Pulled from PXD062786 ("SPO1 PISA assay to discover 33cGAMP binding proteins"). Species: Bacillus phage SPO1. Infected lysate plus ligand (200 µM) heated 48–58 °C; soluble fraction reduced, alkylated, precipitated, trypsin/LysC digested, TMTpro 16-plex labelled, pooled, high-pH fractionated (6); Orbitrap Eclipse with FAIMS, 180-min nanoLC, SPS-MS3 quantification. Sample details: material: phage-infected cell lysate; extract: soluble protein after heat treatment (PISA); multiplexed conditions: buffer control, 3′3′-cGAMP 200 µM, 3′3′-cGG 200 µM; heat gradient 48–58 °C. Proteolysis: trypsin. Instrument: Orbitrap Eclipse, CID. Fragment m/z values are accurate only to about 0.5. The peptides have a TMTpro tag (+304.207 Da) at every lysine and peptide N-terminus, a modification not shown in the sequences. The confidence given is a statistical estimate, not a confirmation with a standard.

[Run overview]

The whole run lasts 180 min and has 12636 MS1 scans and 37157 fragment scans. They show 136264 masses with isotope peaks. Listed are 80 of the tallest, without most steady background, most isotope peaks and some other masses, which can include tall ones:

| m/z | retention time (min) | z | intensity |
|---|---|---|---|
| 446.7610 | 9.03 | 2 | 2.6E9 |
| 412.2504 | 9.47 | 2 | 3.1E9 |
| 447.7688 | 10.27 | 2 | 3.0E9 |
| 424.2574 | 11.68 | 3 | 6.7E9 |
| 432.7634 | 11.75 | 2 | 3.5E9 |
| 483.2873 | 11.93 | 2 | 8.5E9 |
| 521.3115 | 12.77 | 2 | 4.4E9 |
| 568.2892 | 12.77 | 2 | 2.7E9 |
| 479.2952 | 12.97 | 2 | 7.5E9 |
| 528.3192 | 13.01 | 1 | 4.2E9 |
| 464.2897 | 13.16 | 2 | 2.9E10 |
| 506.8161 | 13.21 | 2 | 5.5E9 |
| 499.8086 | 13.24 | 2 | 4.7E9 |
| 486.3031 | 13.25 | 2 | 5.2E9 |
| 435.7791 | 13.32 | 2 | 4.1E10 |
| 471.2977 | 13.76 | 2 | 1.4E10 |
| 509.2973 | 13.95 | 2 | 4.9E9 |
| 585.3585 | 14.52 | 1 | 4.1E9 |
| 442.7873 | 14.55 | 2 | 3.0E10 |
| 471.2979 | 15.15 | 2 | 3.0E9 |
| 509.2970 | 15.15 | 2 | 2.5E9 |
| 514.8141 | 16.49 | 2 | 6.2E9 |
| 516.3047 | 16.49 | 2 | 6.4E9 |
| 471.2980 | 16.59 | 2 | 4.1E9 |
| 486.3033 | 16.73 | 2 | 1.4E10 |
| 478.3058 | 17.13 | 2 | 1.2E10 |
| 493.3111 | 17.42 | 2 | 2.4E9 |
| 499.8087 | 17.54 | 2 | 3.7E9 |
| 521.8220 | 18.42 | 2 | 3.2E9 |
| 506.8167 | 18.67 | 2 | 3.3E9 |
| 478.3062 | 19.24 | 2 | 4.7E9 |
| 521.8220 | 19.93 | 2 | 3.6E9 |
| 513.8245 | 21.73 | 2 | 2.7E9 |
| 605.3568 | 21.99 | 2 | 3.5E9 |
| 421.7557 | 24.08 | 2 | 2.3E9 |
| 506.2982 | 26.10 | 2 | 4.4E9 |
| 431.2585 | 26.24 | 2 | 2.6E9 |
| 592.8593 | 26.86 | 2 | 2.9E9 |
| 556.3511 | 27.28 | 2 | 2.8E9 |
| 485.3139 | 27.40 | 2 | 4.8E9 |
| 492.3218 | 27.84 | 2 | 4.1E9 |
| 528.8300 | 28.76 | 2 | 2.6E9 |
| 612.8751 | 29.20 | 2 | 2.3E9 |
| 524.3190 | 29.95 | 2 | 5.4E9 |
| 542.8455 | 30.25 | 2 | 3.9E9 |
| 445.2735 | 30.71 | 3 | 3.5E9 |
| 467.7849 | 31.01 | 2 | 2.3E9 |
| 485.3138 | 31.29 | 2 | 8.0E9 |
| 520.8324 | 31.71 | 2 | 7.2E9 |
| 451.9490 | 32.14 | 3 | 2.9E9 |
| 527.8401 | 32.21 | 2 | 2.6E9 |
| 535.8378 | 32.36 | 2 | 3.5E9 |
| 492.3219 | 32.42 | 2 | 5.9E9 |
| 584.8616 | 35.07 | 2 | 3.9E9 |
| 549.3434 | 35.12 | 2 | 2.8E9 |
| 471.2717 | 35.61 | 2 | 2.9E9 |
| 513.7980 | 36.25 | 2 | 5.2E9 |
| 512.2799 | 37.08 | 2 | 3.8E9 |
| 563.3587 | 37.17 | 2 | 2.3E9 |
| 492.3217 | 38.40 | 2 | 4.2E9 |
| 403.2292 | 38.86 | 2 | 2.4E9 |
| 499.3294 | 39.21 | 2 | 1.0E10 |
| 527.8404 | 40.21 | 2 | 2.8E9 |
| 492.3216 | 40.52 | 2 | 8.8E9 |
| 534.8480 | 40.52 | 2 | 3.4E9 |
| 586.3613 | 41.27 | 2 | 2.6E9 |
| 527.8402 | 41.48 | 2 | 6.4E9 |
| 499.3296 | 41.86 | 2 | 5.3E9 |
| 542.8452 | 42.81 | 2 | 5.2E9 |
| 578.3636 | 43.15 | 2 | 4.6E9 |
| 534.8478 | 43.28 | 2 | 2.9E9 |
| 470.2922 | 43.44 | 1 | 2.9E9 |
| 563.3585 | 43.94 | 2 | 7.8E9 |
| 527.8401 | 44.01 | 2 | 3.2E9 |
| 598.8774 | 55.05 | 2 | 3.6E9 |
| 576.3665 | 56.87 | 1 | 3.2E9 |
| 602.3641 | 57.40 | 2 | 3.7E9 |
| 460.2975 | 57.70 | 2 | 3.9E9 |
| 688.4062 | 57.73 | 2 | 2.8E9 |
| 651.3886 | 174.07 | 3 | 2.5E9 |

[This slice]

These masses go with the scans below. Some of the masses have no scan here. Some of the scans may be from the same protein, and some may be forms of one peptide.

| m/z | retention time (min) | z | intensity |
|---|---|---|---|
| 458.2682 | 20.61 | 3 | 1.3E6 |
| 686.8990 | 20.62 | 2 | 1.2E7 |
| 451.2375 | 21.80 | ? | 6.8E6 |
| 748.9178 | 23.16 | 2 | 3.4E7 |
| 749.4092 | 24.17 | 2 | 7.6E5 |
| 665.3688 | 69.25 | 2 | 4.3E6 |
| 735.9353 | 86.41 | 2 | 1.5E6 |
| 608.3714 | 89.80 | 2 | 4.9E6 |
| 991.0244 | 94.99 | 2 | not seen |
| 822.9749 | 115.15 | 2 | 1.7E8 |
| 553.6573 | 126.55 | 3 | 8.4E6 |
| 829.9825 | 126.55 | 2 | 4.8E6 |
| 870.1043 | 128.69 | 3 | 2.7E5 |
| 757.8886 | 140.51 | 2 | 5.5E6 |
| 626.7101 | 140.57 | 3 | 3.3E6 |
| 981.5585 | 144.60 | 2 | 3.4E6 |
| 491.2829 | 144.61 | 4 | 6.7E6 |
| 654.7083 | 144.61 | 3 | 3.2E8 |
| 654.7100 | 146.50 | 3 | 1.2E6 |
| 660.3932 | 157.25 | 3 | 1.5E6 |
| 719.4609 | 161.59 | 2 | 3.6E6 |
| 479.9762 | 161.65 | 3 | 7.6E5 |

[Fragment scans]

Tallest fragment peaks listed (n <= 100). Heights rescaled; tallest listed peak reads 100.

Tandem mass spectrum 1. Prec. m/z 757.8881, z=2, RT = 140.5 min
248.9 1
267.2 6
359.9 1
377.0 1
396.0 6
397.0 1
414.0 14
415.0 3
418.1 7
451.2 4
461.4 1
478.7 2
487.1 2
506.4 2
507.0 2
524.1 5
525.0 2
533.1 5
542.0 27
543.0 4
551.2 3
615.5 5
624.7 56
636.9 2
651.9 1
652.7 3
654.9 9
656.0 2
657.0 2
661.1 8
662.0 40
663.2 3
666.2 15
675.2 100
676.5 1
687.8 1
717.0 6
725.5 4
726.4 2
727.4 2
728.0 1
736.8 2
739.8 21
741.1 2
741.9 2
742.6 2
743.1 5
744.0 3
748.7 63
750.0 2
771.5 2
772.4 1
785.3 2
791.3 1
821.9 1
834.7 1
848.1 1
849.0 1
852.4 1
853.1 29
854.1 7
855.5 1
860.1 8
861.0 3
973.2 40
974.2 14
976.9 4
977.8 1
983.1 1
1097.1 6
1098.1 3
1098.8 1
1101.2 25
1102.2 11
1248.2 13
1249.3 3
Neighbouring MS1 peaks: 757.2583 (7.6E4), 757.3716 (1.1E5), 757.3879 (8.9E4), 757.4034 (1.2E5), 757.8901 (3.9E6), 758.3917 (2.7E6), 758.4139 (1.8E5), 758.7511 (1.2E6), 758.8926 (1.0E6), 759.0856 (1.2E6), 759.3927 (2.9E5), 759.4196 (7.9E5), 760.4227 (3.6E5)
Peak identities: y3 +M(ox)TF 414.0; y4 +Q 542.0; y5 +L 654.9; y7 +PT 853.1; y9 +DE 1097.1; b1 +I 418.1; b2 +D 533.1; b3 +E 662.0; b5 +PT 860.1; b6 +L 973.2; b7 +Q 1101.2; b8 +M(ox) 1248.2; y3-H2O 396.0; y5-H2O 636.9; prec-H2O^2 748.7; y3-H2O iso1 397.0; y3 iso1 415.0; y4 iso1 543.0; y5 iso1 656.0; b3 iso1 663.2; y7 iso1 854.1; b5 iso1 861.0; b6 iso1 974.2; y9 iso1 1098.1; b7 iso1 1102.2; b8 iso1 1249.3
Candidate peptides:
  IDEPTLQM(ox)TF (prob. 0.99)

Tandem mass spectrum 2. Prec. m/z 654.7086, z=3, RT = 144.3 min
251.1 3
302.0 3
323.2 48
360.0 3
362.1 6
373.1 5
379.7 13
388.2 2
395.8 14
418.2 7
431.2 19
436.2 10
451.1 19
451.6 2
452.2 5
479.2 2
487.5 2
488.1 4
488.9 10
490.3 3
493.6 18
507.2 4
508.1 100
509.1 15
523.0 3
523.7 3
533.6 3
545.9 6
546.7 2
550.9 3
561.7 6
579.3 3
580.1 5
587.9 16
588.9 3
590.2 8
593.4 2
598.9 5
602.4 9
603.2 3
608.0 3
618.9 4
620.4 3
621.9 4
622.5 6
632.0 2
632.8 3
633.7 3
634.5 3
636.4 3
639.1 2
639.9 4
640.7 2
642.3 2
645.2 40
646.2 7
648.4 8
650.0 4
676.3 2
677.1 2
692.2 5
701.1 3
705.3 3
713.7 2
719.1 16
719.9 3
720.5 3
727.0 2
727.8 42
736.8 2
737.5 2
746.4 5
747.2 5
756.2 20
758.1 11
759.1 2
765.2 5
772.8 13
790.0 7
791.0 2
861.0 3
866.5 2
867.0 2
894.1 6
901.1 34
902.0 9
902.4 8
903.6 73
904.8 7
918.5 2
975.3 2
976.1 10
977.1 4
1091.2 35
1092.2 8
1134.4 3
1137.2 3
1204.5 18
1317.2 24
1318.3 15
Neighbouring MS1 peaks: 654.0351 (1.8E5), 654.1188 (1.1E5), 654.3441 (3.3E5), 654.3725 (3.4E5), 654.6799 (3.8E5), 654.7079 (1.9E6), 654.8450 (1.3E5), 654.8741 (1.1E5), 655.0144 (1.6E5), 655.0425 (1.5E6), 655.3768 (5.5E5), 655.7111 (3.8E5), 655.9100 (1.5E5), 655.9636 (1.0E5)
Peak identities: y1 +K 451.1; y2 +G 508.1; y3 +H 645.2; y3^2 323.2; y4 +L 758.1; y4^2 379.7; y5^2 +I 436.2; y6^2 +D 493.6; y12^2 772.8; b3 +LAT 590.2; b4 +E 719.1; b6^2 +AA 431.2; b7 +D 976.1; b8 +D 1091.2; b9 +I 1204.5; b9^2 602.4; b10 +L 1317.2; b11^2 +H 727.8; b12^2 +G 756.2; b4-H2O 701.1; b2 or b7^2 488.9; prec-H2O^3 648.4; y2 iso1 509.1; y3 iso1 646.2; b4 iso1 719.9; y4 iso1 759.1; b7 iso1 977.1; b8 iso1 1092.2; b10 iso1 1318.3
Candidate peptides:
  LATEAADDILHGK (prob. 0.99)

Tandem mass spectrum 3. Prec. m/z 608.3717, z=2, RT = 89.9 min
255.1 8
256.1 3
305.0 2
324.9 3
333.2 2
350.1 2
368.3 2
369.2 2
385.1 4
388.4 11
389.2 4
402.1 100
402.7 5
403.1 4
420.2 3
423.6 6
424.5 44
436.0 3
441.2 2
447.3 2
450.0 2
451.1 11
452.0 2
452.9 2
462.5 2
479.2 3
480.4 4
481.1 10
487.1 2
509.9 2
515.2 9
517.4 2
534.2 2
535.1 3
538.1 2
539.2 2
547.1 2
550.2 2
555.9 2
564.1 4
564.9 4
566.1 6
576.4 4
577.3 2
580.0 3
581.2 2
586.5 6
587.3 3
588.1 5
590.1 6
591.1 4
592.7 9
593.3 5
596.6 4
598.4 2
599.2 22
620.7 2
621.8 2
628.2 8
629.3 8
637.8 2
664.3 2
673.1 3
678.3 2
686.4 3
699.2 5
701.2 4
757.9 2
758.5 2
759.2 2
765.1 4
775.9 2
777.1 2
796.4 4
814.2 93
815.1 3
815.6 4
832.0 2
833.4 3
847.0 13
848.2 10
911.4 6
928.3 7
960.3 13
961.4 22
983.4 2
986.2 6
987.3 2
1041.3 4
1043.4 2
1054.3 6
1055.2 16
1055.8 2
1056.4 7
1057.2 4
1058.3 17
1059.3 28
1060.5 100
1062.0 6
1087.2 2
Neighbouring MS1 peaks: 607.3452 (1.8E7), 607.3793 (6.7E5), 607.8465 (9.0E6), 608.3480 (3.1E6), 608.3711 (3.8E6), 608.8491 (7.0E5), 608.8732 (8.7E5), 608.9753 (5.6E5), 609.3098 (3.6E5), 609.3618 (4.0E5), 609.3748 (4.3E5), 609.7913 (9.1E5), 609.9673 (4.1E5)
Peak identities: y6 588.1; y7 +I 701.2; y8 +I 814.2; b2 +PI 515.2; b3 +I 628.2; b4 +A 699.2; b7 +DGG 928.3; b8 +I 1041.3; a2 487.1; y4 or b1 402.1; prec-H2O^2 599.2; y8 iso1 815.1
Candidate peptides:
  PIIADGGIR (prob. 0.98)

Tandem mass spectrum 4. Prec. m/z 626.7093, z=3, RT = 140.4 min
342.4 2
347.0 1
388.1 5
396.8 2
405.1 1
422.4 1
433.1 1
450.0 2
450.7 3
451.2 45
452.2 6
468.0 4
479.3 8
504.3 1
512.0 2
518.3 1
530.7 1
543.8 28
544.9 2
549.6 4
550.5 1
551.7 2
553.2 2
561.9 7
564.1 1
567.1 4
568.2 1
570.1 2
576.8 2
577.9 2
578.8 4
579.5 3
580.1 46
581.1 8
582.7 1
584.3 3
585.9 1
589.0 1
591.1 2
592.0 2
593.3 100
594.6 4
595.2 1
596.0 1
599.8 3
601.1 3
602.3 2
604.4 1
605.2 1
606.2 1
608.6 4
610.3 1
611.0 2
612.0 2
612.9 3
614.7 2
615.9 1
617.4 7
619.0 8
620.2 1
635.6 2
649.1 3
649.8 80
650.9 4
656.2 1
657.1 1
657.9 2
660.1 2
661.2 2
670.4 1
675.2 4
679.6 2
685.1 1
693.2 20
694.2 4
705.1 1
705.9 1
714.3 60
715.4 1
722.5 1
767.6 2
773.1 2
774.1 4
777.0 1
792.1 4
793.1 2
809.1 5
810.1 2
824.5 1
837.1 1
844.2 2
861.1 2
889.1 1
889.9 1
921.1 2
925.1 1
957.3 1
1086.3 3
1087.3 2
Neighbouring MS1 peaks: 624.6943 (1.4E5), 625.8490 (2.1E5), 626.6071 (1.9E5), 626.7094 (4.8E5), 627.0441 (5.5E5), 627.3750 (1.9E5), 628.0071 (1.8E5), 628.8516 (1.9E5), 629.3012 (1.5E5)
Peak identities: y1 +K 451.2; y2 +E 580.1; y3 +L 693.2; b3 +QSV 619.0; b5 +PQ 844.2; b6^2 +L 479.3; b7 +E 1086.3; b7^2 543.8; b8^2 +V 593.3; b9^2 +L 649.8; b10^2 +E 714.3; y3-H2O 675.2; b3-H2O 601.1; a3 591.1; y1 iso1 452.2; y2 iso1 581.1; b3 iso1 620.2; y3 iso1 694.2; b7 iso1 1087.3
Candidate peptides:
  QSVPQLEVLEK (prob. 0.99)

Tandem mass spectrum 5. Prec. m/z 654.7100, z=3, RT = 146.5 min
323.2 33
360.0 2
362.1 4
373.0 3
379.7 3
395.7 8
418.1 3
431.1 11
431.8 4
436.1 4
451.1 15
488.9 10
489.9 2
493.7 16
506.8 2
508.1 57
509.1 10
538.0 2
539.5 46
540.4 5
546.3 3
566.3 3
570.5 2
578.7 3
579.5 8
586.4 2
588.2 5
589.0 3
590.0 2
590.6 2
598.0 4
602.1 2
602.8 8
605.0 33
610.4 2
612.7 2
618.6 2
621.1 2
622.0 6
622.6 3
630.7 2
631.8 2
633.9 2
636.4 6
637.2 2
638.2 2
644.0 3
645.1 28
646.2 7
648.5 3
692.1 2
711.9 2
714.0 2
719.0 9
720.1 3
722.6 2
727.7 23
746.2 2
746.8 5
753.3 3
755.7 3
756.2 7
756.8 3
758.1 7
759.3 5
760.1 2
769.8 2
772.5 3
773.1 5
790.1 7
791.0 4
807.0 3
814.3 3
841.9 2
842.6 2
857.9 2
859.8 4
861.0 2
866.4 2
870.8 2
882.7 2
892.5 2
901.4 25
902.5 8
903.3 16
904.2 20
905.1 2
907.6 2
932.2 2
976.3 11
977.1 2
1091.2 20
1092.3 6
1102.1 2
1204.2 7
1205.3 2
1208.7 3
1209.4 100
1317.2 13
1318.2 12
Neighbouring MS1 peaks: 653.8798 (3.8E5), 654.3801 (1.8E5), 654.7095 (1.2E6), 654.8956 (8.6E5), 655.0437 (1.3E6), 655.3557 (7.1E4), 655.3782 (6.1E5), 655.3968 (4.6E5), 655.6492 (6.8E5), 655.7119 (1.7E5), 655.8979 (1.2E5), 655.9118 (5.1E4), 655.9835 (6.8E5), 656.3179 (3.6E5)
The same precursor as scan 2, but 2 min later. The peaks in common include scan 2's b11^2, b12^2, y1, y2, y3, y3^2, y4 and y6^2.
Peak identities: y1 +K 451.1; y2 +G 508.1; y3 +H 645.1; y3^2 323.2; y4 +L 758.1; y6^2 +DI 493.7; b1 +L 418.1; b4 +ATE 719.0; b5 +A 790.1; b6^2 +A 431.1; b7 +D 976.3; b8 +D 1091.2; b9^2 +I 602.8; b10 +L 1317.2; b11^2 +H 727.7; b12^2 +G 756.2; b2 or b7^2 488.9; y2 iso1 509.1; y3 iso1 646.2; b4 iso1 720.1; b5 iso1 791.0; b7 iso1 977.1; b8 iso1 1092.3; b10 iso1 1318.2
Candidate peptides:
  LATEAADDILHGK (prob. 0.99)

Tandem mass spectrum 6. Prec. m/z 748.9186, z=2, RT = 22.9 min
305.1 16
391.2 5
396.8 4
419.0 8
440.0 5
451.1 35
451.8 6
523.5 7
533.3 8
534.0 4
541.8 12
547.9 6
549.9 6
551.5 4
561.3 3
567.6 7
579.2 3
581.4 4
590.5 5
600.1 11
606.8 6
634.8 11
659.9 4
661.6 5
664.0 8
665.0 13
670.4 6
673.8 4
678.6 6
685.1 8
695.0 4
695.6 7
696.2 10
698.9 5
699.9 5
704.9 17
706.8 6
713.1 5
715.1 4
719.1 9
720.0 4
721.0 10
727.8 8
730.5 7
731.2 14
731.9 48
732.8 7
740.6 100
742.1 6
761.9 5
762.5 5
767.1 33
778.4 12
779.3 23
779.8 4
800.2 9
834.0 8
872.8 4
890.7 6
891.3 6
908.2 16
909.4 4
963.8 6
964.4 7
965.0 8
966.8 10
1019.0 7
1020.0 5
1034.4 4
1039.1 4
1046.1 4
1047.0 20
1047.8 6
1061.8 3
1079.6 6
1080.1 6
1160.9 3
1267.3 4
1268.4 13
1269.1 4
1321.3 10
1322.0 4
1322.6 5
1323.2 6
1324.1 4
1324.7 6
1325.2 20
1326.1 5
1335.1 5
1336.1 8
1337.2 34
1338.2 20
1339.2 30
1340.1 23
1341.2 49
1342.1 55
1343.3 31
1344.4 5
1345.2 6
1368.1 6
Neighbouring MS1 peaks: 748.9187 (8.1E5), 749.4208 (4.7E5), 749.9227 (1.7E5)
Peak identities: y1 +K 451.1; y5 778.4; y7 +GE 964.4; b1 +N 419.0; b4 +NGE 719.1; a1 391.2; b4 iso1 720.0
Candidate peptides:
  NNGENGGVK (prob. 0.70)

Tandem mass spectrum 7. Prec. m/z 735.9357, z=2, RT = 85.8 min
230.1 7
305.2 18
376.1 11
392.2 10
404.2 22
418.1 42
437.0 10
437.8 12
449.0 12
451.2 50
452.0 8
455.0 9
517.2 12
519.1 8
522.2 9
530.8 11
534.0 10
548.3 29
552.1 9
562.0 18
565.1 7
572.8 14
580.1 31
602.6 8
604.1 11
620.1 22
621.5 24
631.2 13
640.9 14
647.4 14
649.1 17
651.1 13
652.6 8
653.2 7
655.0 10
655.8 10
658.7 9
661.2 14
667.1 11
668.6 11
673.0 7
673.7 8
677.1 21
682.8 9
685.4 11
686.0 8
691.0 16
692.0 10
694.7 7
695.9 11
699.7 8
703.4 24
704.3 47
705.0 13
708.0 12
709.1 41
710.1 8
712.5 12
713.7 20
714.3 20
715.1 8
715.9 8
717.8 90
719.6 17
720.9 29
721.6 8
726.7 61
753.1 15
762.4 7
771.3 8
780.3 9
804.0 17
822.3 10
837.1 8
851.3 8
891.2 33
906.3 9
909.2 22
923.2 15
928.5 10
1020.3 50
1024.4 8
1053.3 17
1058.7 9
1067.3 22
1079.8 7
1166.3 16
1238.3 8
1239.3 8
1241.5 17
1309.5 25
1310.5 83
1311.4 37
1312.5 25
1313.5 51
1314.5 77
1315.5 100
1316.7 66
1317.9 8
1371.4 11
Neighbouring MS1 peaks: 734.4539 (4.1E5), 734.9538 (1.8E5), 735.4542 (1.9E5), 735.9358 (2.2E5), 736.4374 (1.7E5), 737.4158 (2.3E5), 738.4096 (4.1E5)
Peak identities: y1 +K 451.2; y2 +E 580.1; y3 +E 709.1; y4 +L 822.3; y5 +S 909.2; y5^2 455.0; b1 +S 392.2; b2 +G 449.0; b3 +L 562.0; b4 +S 649.1; b5 +L 762.4; b6 +E 891.2; b7 +E 1020.3; b4-H2O 631.2; a3 534.0; prec-H2O^2 726.7; y1 iso1 452.0; y3 iso1 710.1
Candidate peptides:
  SGLSLEEK (prob. 0.98)

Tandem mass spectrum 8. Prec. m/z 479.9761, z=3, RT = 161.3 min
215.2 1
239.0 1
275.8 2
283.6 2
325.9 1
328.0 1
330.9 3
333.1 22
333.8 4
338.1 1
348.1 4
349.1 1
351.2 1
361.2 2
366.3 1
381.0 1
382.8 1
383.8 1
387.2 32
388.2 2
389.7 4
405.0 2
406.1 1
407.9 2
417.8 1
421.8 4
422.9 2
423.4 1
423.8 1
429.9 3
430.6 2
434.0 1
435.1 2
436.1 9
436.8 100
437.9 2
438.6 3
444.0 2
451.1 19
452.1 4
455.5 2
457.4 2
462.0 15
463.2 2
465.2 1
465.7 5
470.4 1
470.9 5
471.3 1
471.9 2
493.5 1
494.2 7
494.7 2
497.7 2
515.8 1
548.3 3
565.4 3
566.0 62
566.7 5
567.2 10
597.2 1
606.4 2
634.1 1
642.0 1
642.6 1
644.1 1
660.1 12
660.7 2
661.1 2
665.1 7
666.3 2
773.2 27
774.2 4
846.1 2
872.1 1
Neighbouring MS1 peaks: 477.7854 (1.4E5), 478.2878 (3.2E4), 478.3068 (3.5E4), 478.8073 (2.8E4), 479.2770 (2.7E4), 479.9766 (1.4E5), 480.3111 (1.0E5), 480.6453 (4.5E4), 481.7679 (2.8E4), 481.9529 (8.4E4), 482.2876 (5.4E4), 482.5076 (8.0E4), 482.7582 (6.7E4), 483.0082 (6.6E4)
Peak identities: y1 +K 451.1; y2 +D 566.0; y3 +V 665.1; y3^2 333.1; y4^2 +I 389.7; b3 +ILE 660.1; b4 +I 773.2; b4^2 387.2; b5^2 +V 436.8; b6^2 +D 494.2; y1 iso1 452.1; b4 iso1 774.2
Candidate peptides:
  ILEIVDK (prob. 0.95)

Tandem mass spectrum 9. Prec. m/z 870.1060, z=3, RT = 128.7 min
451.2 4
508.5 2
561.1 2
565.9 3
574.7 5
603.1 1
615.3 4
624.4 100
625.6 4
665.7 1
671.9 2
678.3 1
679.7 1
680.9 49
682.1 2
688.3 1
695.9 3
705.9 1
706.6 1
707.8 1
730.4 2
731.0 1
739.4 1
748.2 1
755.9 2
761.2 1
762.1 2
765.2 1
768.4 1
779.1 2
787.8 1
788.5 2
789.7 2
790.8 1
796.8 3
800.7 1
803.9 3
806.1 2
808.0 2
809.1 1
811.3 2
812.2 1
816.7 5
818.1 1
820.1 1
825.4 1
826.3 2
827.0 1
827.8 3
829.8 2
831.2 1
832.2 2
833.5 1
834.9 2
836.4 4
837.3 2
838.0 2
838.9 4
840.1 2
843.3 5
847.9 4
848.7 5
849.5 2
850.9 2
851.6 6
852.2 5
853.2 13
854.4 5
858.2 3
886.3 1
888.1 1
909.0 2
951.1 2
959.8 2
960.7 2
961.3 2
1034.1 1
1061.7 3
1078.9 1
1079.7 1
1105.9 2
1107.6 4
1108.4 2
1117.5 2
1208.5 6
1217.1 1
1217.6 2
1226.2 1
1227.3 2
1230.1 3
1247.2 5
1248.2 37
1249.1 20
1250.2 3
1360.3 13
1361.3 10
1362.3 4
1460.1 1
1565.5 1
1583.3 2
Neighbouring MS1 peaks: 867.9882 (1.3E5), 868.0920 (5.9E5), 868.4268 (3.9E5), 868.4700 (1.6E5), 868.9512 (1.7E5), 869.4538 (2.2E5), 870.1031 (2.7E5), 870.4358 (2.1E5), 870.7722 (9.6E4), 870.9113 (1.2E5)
Peak identities: y11 1248.2; y11^2 624.4; b9 1247.2; b10 +I 1360.3; b20-H2O^2 1208.5; b10^2 or y12^2 680.9; y11 iso1 1249.1
Candidate peptides:
  VQAGTSWNVIPDQAEM(ox)EGTVR (prob. 0.90)

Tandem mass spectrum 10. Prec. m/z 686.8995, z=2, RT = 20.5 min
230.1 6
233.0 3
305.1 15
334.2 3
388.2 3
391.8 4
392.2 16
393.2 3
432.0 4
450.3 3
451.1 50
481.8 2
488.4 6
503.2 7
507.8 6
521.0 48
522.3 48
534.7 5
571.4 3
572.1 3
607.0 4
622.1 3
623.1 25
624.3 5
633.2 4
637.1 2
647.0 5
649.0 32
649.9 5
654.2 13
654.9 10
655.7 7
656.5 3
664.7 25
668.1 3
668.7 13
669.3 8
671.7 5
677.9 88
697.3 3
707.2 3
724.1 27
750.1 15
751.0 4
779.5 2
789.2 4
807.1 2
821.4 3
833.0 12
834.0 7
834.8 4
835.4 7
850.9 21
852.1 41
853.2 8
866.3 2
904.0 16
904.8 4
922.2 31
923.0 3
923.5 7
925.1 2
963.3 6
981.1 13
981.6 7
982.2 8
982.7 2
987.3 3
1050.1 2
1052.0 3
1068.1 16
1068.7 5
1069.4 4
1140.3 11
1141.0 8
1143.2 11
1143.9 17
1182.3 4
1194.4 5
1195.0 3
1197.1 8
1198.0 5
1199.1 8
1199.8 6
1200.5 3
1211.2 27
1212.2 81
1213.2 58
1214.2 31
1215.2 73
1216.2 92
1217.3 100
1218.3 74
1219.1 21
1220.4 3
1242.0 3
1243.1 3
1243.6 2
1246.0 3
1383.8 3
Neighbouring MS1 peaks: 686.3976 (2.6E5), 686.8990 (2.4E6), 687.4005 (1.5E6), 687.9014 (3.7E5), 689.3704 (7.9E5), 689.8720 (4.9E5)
Peak identities: y1 +K 451.1; y2 +A 522.3; y3 +T 623.1; y4 +T 724.1; y5 +Q 852.1; b1 +S 392.2; b2 +E 521.0; b3 +Q 649.0; b4 +T 750.1; b5 +T 850.9; b6 +A 922.2; y4-NH3 707.2; y6-H2O 963.3; b5-H2O 833.0; b6-H2O 904.0; prec-H2O^2 677.9; b1 iso1 393.2; b3 iso1 649.9; b4 iso1 751.0; y5 iso1 853.2; b6-H2O iso1 904.8
Candidate peptides:
  SEQTTAK (prob. 0.99)

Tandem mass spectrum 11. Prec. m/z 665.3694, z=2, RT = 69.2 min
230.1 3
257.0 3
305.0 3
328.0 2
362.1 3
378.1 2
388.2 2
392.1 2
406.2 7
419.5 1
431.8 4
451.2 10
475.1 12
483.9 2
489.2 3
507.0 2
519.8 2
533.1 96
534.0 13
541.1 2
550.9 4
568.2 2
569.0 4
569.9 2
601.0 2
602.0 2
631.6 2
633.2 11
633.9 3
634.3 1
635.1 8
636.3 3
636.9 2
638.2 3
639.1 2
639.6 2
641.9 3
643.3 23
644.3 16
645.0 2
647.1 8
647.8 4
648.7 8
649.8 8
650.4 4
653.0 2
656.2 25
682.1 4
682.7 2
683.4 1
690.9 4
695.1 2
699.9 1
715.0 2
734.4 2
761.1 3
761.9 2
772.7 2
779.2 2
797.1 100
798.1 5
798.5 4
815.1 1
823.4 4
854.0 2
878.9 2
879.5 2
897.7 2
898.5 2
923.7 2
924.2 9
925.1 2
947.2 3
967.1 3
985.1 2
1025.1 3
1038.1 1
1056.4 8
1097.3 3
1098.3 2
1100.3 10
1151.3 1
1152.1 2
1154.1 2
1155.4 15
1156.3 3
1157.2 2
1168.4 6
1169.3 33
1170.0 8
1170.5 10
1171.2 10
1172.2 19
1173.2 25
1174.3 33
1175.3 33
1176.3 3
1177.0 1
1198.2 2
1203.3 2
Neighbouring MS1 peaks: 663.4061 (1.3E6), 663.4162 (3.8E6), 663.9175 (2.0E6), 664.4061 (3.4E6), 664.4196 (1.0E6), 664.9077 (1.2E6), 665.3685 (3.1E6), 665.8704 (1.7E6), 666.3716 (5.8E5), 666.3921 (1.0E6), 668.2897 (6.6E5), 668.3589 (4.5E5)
Peak identities: y5 533.1; y7 +LD 761.1; y8 +Y 924.2; b1 +T 406.2; b2 +Y 569.0; b3 +L 682.1; b4 +D 797.1; b7 +TSA 1056.4; b8 +V 1155.4; y2-NH3 257.0; b4-H2O 779.2; a2 541.1; prec-H2O^2 656.2; y5 iso1 534.0; b2 iso1 569.9; b4 iso1 798.1; y8 iso1 925.1; b8 iso1 1156.3
Candidate peptides:
  TYLDTSAVR (prob. 0.99)

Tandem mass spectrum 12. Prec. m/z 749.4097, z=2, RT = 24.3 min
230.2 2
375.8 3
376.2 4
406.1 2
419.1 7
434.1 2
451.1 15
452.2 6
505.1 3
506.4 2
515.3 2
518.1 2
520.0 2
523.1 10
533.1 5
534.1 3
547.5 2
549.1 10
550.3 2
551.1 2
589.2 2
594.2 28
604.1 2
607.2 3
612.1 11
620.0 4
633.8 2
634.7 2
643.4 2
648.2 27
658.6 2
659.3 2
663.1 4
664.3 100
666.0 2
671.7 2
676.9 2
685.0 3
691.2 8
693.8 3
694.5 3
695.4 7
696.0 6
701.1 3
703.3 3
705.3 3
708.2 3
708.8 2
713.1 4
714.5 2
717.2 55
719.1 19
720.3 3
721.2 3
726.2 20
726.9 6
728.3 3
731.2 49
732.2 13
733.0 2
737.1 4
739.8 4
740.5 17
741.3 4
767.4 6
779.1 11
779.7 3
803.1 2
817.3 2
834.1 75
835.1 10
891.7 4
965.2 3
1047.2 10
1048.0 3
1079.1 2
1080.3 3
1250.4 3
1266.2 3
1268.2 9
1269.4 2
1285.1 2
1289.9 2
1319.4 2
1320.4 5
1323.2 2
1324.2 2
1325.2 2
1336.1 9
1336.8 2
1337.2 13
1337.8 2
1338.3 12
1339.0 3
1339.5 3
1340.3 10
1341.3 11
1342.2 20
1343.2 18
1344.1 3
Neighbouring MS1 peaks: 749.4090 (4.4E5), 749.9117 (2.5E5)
Peak identities: y1 +K 451.1; y3 +GV 607.2; y4 +G 664.3; y5 +N(deam) 779.1; y7 +GE 965.2; b1 +N 419.1; b4 +NGE 719.1; b5 +N(deam) 834.1; b8 +GGV 1047.2; y3-H2O 589.2; b4-H2O 701.1; a2 505.1; y1 iso1 452.2; b4 iso1 720.3; b5 iso1 835.1
Candidate peptides:
  NNGEN(deam)GGVK (prob. 0.98)

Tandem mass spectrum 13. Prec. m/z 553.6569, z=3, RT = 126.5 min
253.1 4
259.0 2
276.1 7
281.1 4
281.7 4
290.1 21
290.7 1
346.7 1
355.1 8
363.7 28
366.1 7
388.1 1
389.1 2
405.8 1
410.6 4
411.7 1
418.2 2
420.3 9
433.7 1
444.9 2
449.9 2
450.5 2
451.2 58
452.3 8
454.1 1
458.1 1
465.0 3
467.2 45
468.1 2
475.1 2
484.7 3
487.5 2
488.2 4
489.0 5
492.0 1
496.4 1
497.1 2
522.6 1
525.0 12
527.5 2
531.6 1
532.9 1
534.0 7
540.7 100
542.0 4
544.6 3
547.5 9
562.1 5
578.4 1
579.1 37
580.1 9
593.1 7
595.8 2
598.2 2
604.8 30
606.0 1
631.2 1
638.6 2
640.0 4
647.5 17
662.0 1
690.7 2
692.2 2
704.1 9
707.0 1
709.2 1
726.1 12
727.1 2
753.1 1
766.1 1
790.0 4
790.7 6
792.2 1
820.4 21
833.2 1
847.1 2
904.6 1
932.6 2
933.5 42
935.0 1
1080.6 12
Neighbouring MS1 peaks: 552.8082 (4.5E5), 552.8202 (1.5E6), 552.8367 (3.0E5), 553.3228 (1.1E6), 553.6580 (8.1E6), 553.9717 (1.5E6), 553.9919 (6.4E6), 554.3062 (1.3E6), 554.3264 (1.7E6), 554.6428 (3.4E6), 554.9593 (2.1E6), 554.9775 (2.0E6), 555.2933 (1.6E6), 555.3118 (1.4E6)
Peak identities: y1 +K 451.2; y2 +Q 579.1; y2^2 290.1; y3^2 +F 363.7; y4^2 +L 420.3; y5^2 +E 484.7; b1 +I 418.2; b5 820.4; b6 +L 933.5; b6^2 467.2; b7 +F 1080.6; b7^2 540.7; b8^2 +Q 604.8; b8-H2O^2 595.8; y1 iso1 452.3; y2 iso1 580.1
Candidate peptides:
  IESGELFQK (prob. 0.99)

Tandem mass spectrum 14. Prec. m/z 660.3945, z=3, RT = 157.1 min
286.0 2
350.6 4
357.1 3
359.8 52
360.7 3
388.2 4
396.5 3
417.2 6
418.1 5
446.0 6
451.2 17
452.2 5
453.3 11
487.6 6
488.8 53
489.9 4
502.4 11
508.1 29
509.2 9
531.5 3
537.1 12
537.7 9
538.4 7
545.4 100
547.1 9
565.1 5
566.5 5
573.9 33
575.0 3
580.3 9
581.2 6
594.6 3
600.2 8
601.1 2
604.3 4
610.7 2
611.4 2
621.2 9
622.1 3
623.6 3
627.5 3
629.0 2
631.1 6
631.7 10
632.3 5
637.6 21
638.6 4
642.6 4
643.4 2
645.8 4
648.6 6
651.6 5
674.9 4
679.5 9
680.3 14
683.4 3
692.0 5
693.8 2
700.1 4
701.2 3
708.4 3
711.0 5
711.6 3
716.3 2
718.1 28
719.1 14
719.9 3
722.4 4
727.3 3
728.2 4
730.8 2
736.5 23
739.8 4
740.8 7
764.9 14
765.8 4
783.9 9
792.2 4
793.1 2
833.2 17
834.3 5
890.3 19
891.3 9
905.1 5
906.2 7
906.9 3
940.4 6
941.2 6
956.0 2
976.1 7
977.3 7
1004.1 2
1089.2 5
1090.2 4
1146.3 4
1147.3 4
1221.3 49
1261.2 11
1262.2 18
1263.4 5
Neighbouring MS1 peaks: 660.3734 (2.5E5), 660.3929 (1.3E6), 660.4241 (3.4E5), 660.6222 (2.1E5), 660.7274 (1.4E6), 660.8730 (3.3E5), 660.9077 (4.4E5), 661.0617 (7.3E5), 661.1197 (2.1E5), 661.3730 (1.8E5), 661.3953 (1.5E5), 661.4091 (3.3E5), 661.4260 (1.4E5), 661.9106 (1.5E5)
Peak identities: y1 +K 451.2; y2 +G 508.1; y3 +L 621.2; y4 +P 718.1; y4^2 359.8; y5 +D 833.2; y6 +G 890.3; y7^2 +I 502.4; y8^2 +A 537.7; b5 792.2; b7^2 +IA 488.8; b8^2 +I 545.4; b9^2 +G 573.9; b10^2 +D 631.7; b11^2 +P 680.3; b12^2 +L 736.5; b13^2 +G 764.9; y1 iso1 452.2; y2 iso1 509.2; y3 iso1 622.1; y4 iso1 719.1; b5 iso1 793.1; y5 iso1 834.3; y6 iso1 891.3
Candidate peptides:
  TGETVIAIGDPLGK (prob. 0.99)

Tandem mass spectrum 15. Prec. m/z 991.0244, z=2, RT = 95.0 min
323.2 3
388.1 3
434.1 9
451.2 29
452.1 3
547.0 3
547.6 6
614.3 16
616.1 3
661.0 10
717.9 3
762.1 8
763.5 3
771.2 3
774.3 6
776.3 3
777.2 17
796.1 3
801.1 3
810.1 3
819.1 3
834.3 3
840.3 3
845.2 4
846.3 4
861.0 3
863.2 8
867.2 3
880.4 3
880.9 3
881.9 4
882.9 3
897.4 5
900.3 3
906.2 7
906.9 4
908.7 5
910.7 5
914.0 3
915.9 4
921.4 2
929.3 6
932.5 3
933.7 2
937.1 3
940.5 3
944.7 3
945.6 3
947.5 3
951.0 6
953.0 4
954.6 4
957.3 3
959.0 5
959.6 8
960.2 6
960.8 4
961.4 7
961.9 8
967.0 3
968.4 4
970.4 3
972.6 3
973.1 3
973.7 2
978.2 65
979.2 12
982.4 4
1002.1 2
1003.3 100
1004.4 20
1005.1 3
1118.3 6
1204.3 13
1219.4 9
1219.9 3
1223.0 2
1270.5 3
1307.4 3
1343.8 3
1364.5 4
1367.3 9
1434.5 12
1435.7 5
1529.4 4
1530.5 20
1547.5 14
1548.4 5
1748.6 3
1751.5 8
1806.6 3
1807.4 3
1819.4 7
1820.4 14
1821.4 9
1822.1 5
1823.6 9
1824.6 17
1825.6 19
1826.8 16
Peak identities: y1 +K 451.2; y2 +Y 614.3; y3 +Y 777.2; y4 +E 906.2; y5 +P 1003.3; y6 +D 1118.3; y7 +T 1219.4; y9 +NT 1434.5; y10 +I 1547.5; b1 +E 434.1; b2 +I 547.0; b4 +NT 762.1; b5 +T 863.2; b6 +D 978.2; b8 +PE 1204.3; b9 +Y 1367.3; b10 +Y 1530.5; b5-H2O 845.2; b5-NH3 846.3; b6-H2O 960.2; b6-NH3 961.4; b3 or y8^2 661.0; y1 iso1 452.1; b6 iso1 979.2; y5 iso1 1004.4; y10 iso1 1548.4
Candidate peptides:
  EINTTDPEYYK (prob. 0.99)

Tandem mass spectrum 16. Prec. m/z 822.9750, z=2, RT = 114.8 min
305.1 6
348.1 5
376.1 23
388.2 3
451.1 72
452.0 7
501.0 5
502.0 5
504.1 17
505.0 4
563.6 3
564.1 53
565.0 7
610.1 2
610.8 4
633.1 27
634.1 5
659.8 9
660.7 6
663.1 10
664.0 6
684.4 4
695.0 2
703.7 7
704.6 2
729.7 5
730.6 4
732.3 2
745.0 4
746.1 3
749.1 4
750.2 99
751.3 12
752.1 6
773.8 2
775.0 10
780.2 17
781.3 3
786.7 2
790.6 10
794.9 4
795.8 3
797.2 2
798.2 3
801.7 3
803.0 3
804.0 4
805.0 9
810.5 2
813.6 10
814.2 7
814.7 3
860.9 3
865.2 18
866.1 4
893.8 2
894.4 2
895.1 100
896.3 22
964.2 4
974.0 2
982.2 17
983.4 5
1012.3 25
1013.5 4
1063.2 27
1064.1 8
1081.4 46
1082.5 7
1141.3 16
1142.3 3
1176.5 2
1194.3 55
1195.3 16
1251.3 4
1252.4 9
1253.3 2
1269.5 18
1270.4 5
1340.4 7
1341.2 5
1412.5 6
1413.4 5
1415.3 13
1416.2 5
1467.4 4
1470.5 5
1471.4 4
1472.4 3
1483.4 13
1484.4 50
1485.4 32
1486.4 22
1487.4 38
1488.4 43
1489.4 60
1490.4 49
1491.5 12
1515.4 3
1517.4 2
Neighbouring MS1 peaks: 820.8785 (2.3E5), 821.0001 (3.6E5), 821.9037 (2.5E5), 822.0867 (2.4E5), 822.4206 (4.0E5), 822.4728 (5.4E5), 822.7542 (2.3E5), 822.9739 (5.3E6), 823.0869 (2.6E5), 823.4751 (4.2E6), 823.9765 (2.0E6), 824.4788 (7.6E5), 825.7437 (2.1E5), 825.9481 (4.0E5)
Peak identities: y1 +K 451.1; y2 +I 564.1; y3 +V 663.1; y4 +S 750.2; y5 +D 865.2; y6 +F 1012.3; y7 +E 1141.3; y8 +Q 1269.5; b1 +A 376.1; b2 +Q 504.1; b3 +E 633.1; b4 +F 780.2; b5 +D 895.1; b6 +S 982.2; b7 +V 1081.4; b8 +I 1194.3; y4-H2O 732.3; y8-NH3 1252.4; b6-H2O 964.2; a1 348.1; prec-H2O^2 813.6; y1 iso1 452.0; b2 iso1 505.0; y2 iso1 565.0; b3 iso1 634.1; y4 iso1 751.3; b4 iso1 781.3; y5 iso1 866.1; b5 iso1 896.3; b7 iso1 1082.5; y7 iso1 1142.3; b8 iso1 1195.3; y8-NH3 iso1 1253.3; y8 iso1 1270.4
Candidate peptides:
  AQEFDSVIK (prob. 0.99)

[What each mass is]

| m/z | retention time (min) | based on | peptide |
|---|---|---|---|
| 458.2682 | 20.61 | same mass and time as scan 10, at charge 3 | SEQTTAK |
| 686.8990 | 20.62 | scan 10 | SEQTTAK |
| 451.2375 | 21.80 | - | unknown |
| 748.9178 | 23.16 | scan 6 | NNGENGGVK (uncertain) |
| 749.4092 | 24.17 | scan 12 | NNGEN(deam)GGVK |
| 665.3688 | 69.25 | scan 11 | TYLDTSAVR |
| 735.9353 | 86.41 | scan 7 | SGLSLEEK |
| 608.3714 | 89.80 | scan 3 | PIIADGGIR |
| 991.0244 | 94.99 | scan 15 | EINTTDPEYYK |
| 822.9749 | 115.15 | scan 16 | AQEFDSVIK |
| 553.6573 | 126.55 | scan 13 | IESGELFQK |
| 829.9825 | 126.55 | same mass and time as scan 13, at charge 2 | IESGELFQK |
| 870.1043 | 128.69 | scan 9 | VQAGTSWNVIPDQAEM(ox)EGTVR |
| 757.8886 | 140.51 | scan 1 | IDEPTLQM(ox)TF |
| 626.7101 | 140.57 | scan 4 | QSVPQLEVLEK |
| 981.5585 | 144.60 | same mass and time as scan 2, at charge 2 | LATEAADDILHGK |
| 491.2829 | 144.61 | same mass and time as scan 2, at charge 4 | LATEAADDILHGK |
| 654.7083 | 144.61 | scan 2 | LATEAADDILHGK |
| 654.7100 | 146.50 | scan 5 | LATEAADDILHGK |
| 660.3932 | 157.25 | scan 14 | TGETVIAIGDPLGK |
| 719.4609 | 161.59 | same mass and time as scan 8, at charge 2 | ILEIVDK |
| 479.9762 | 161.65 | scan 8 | ILEIVDK |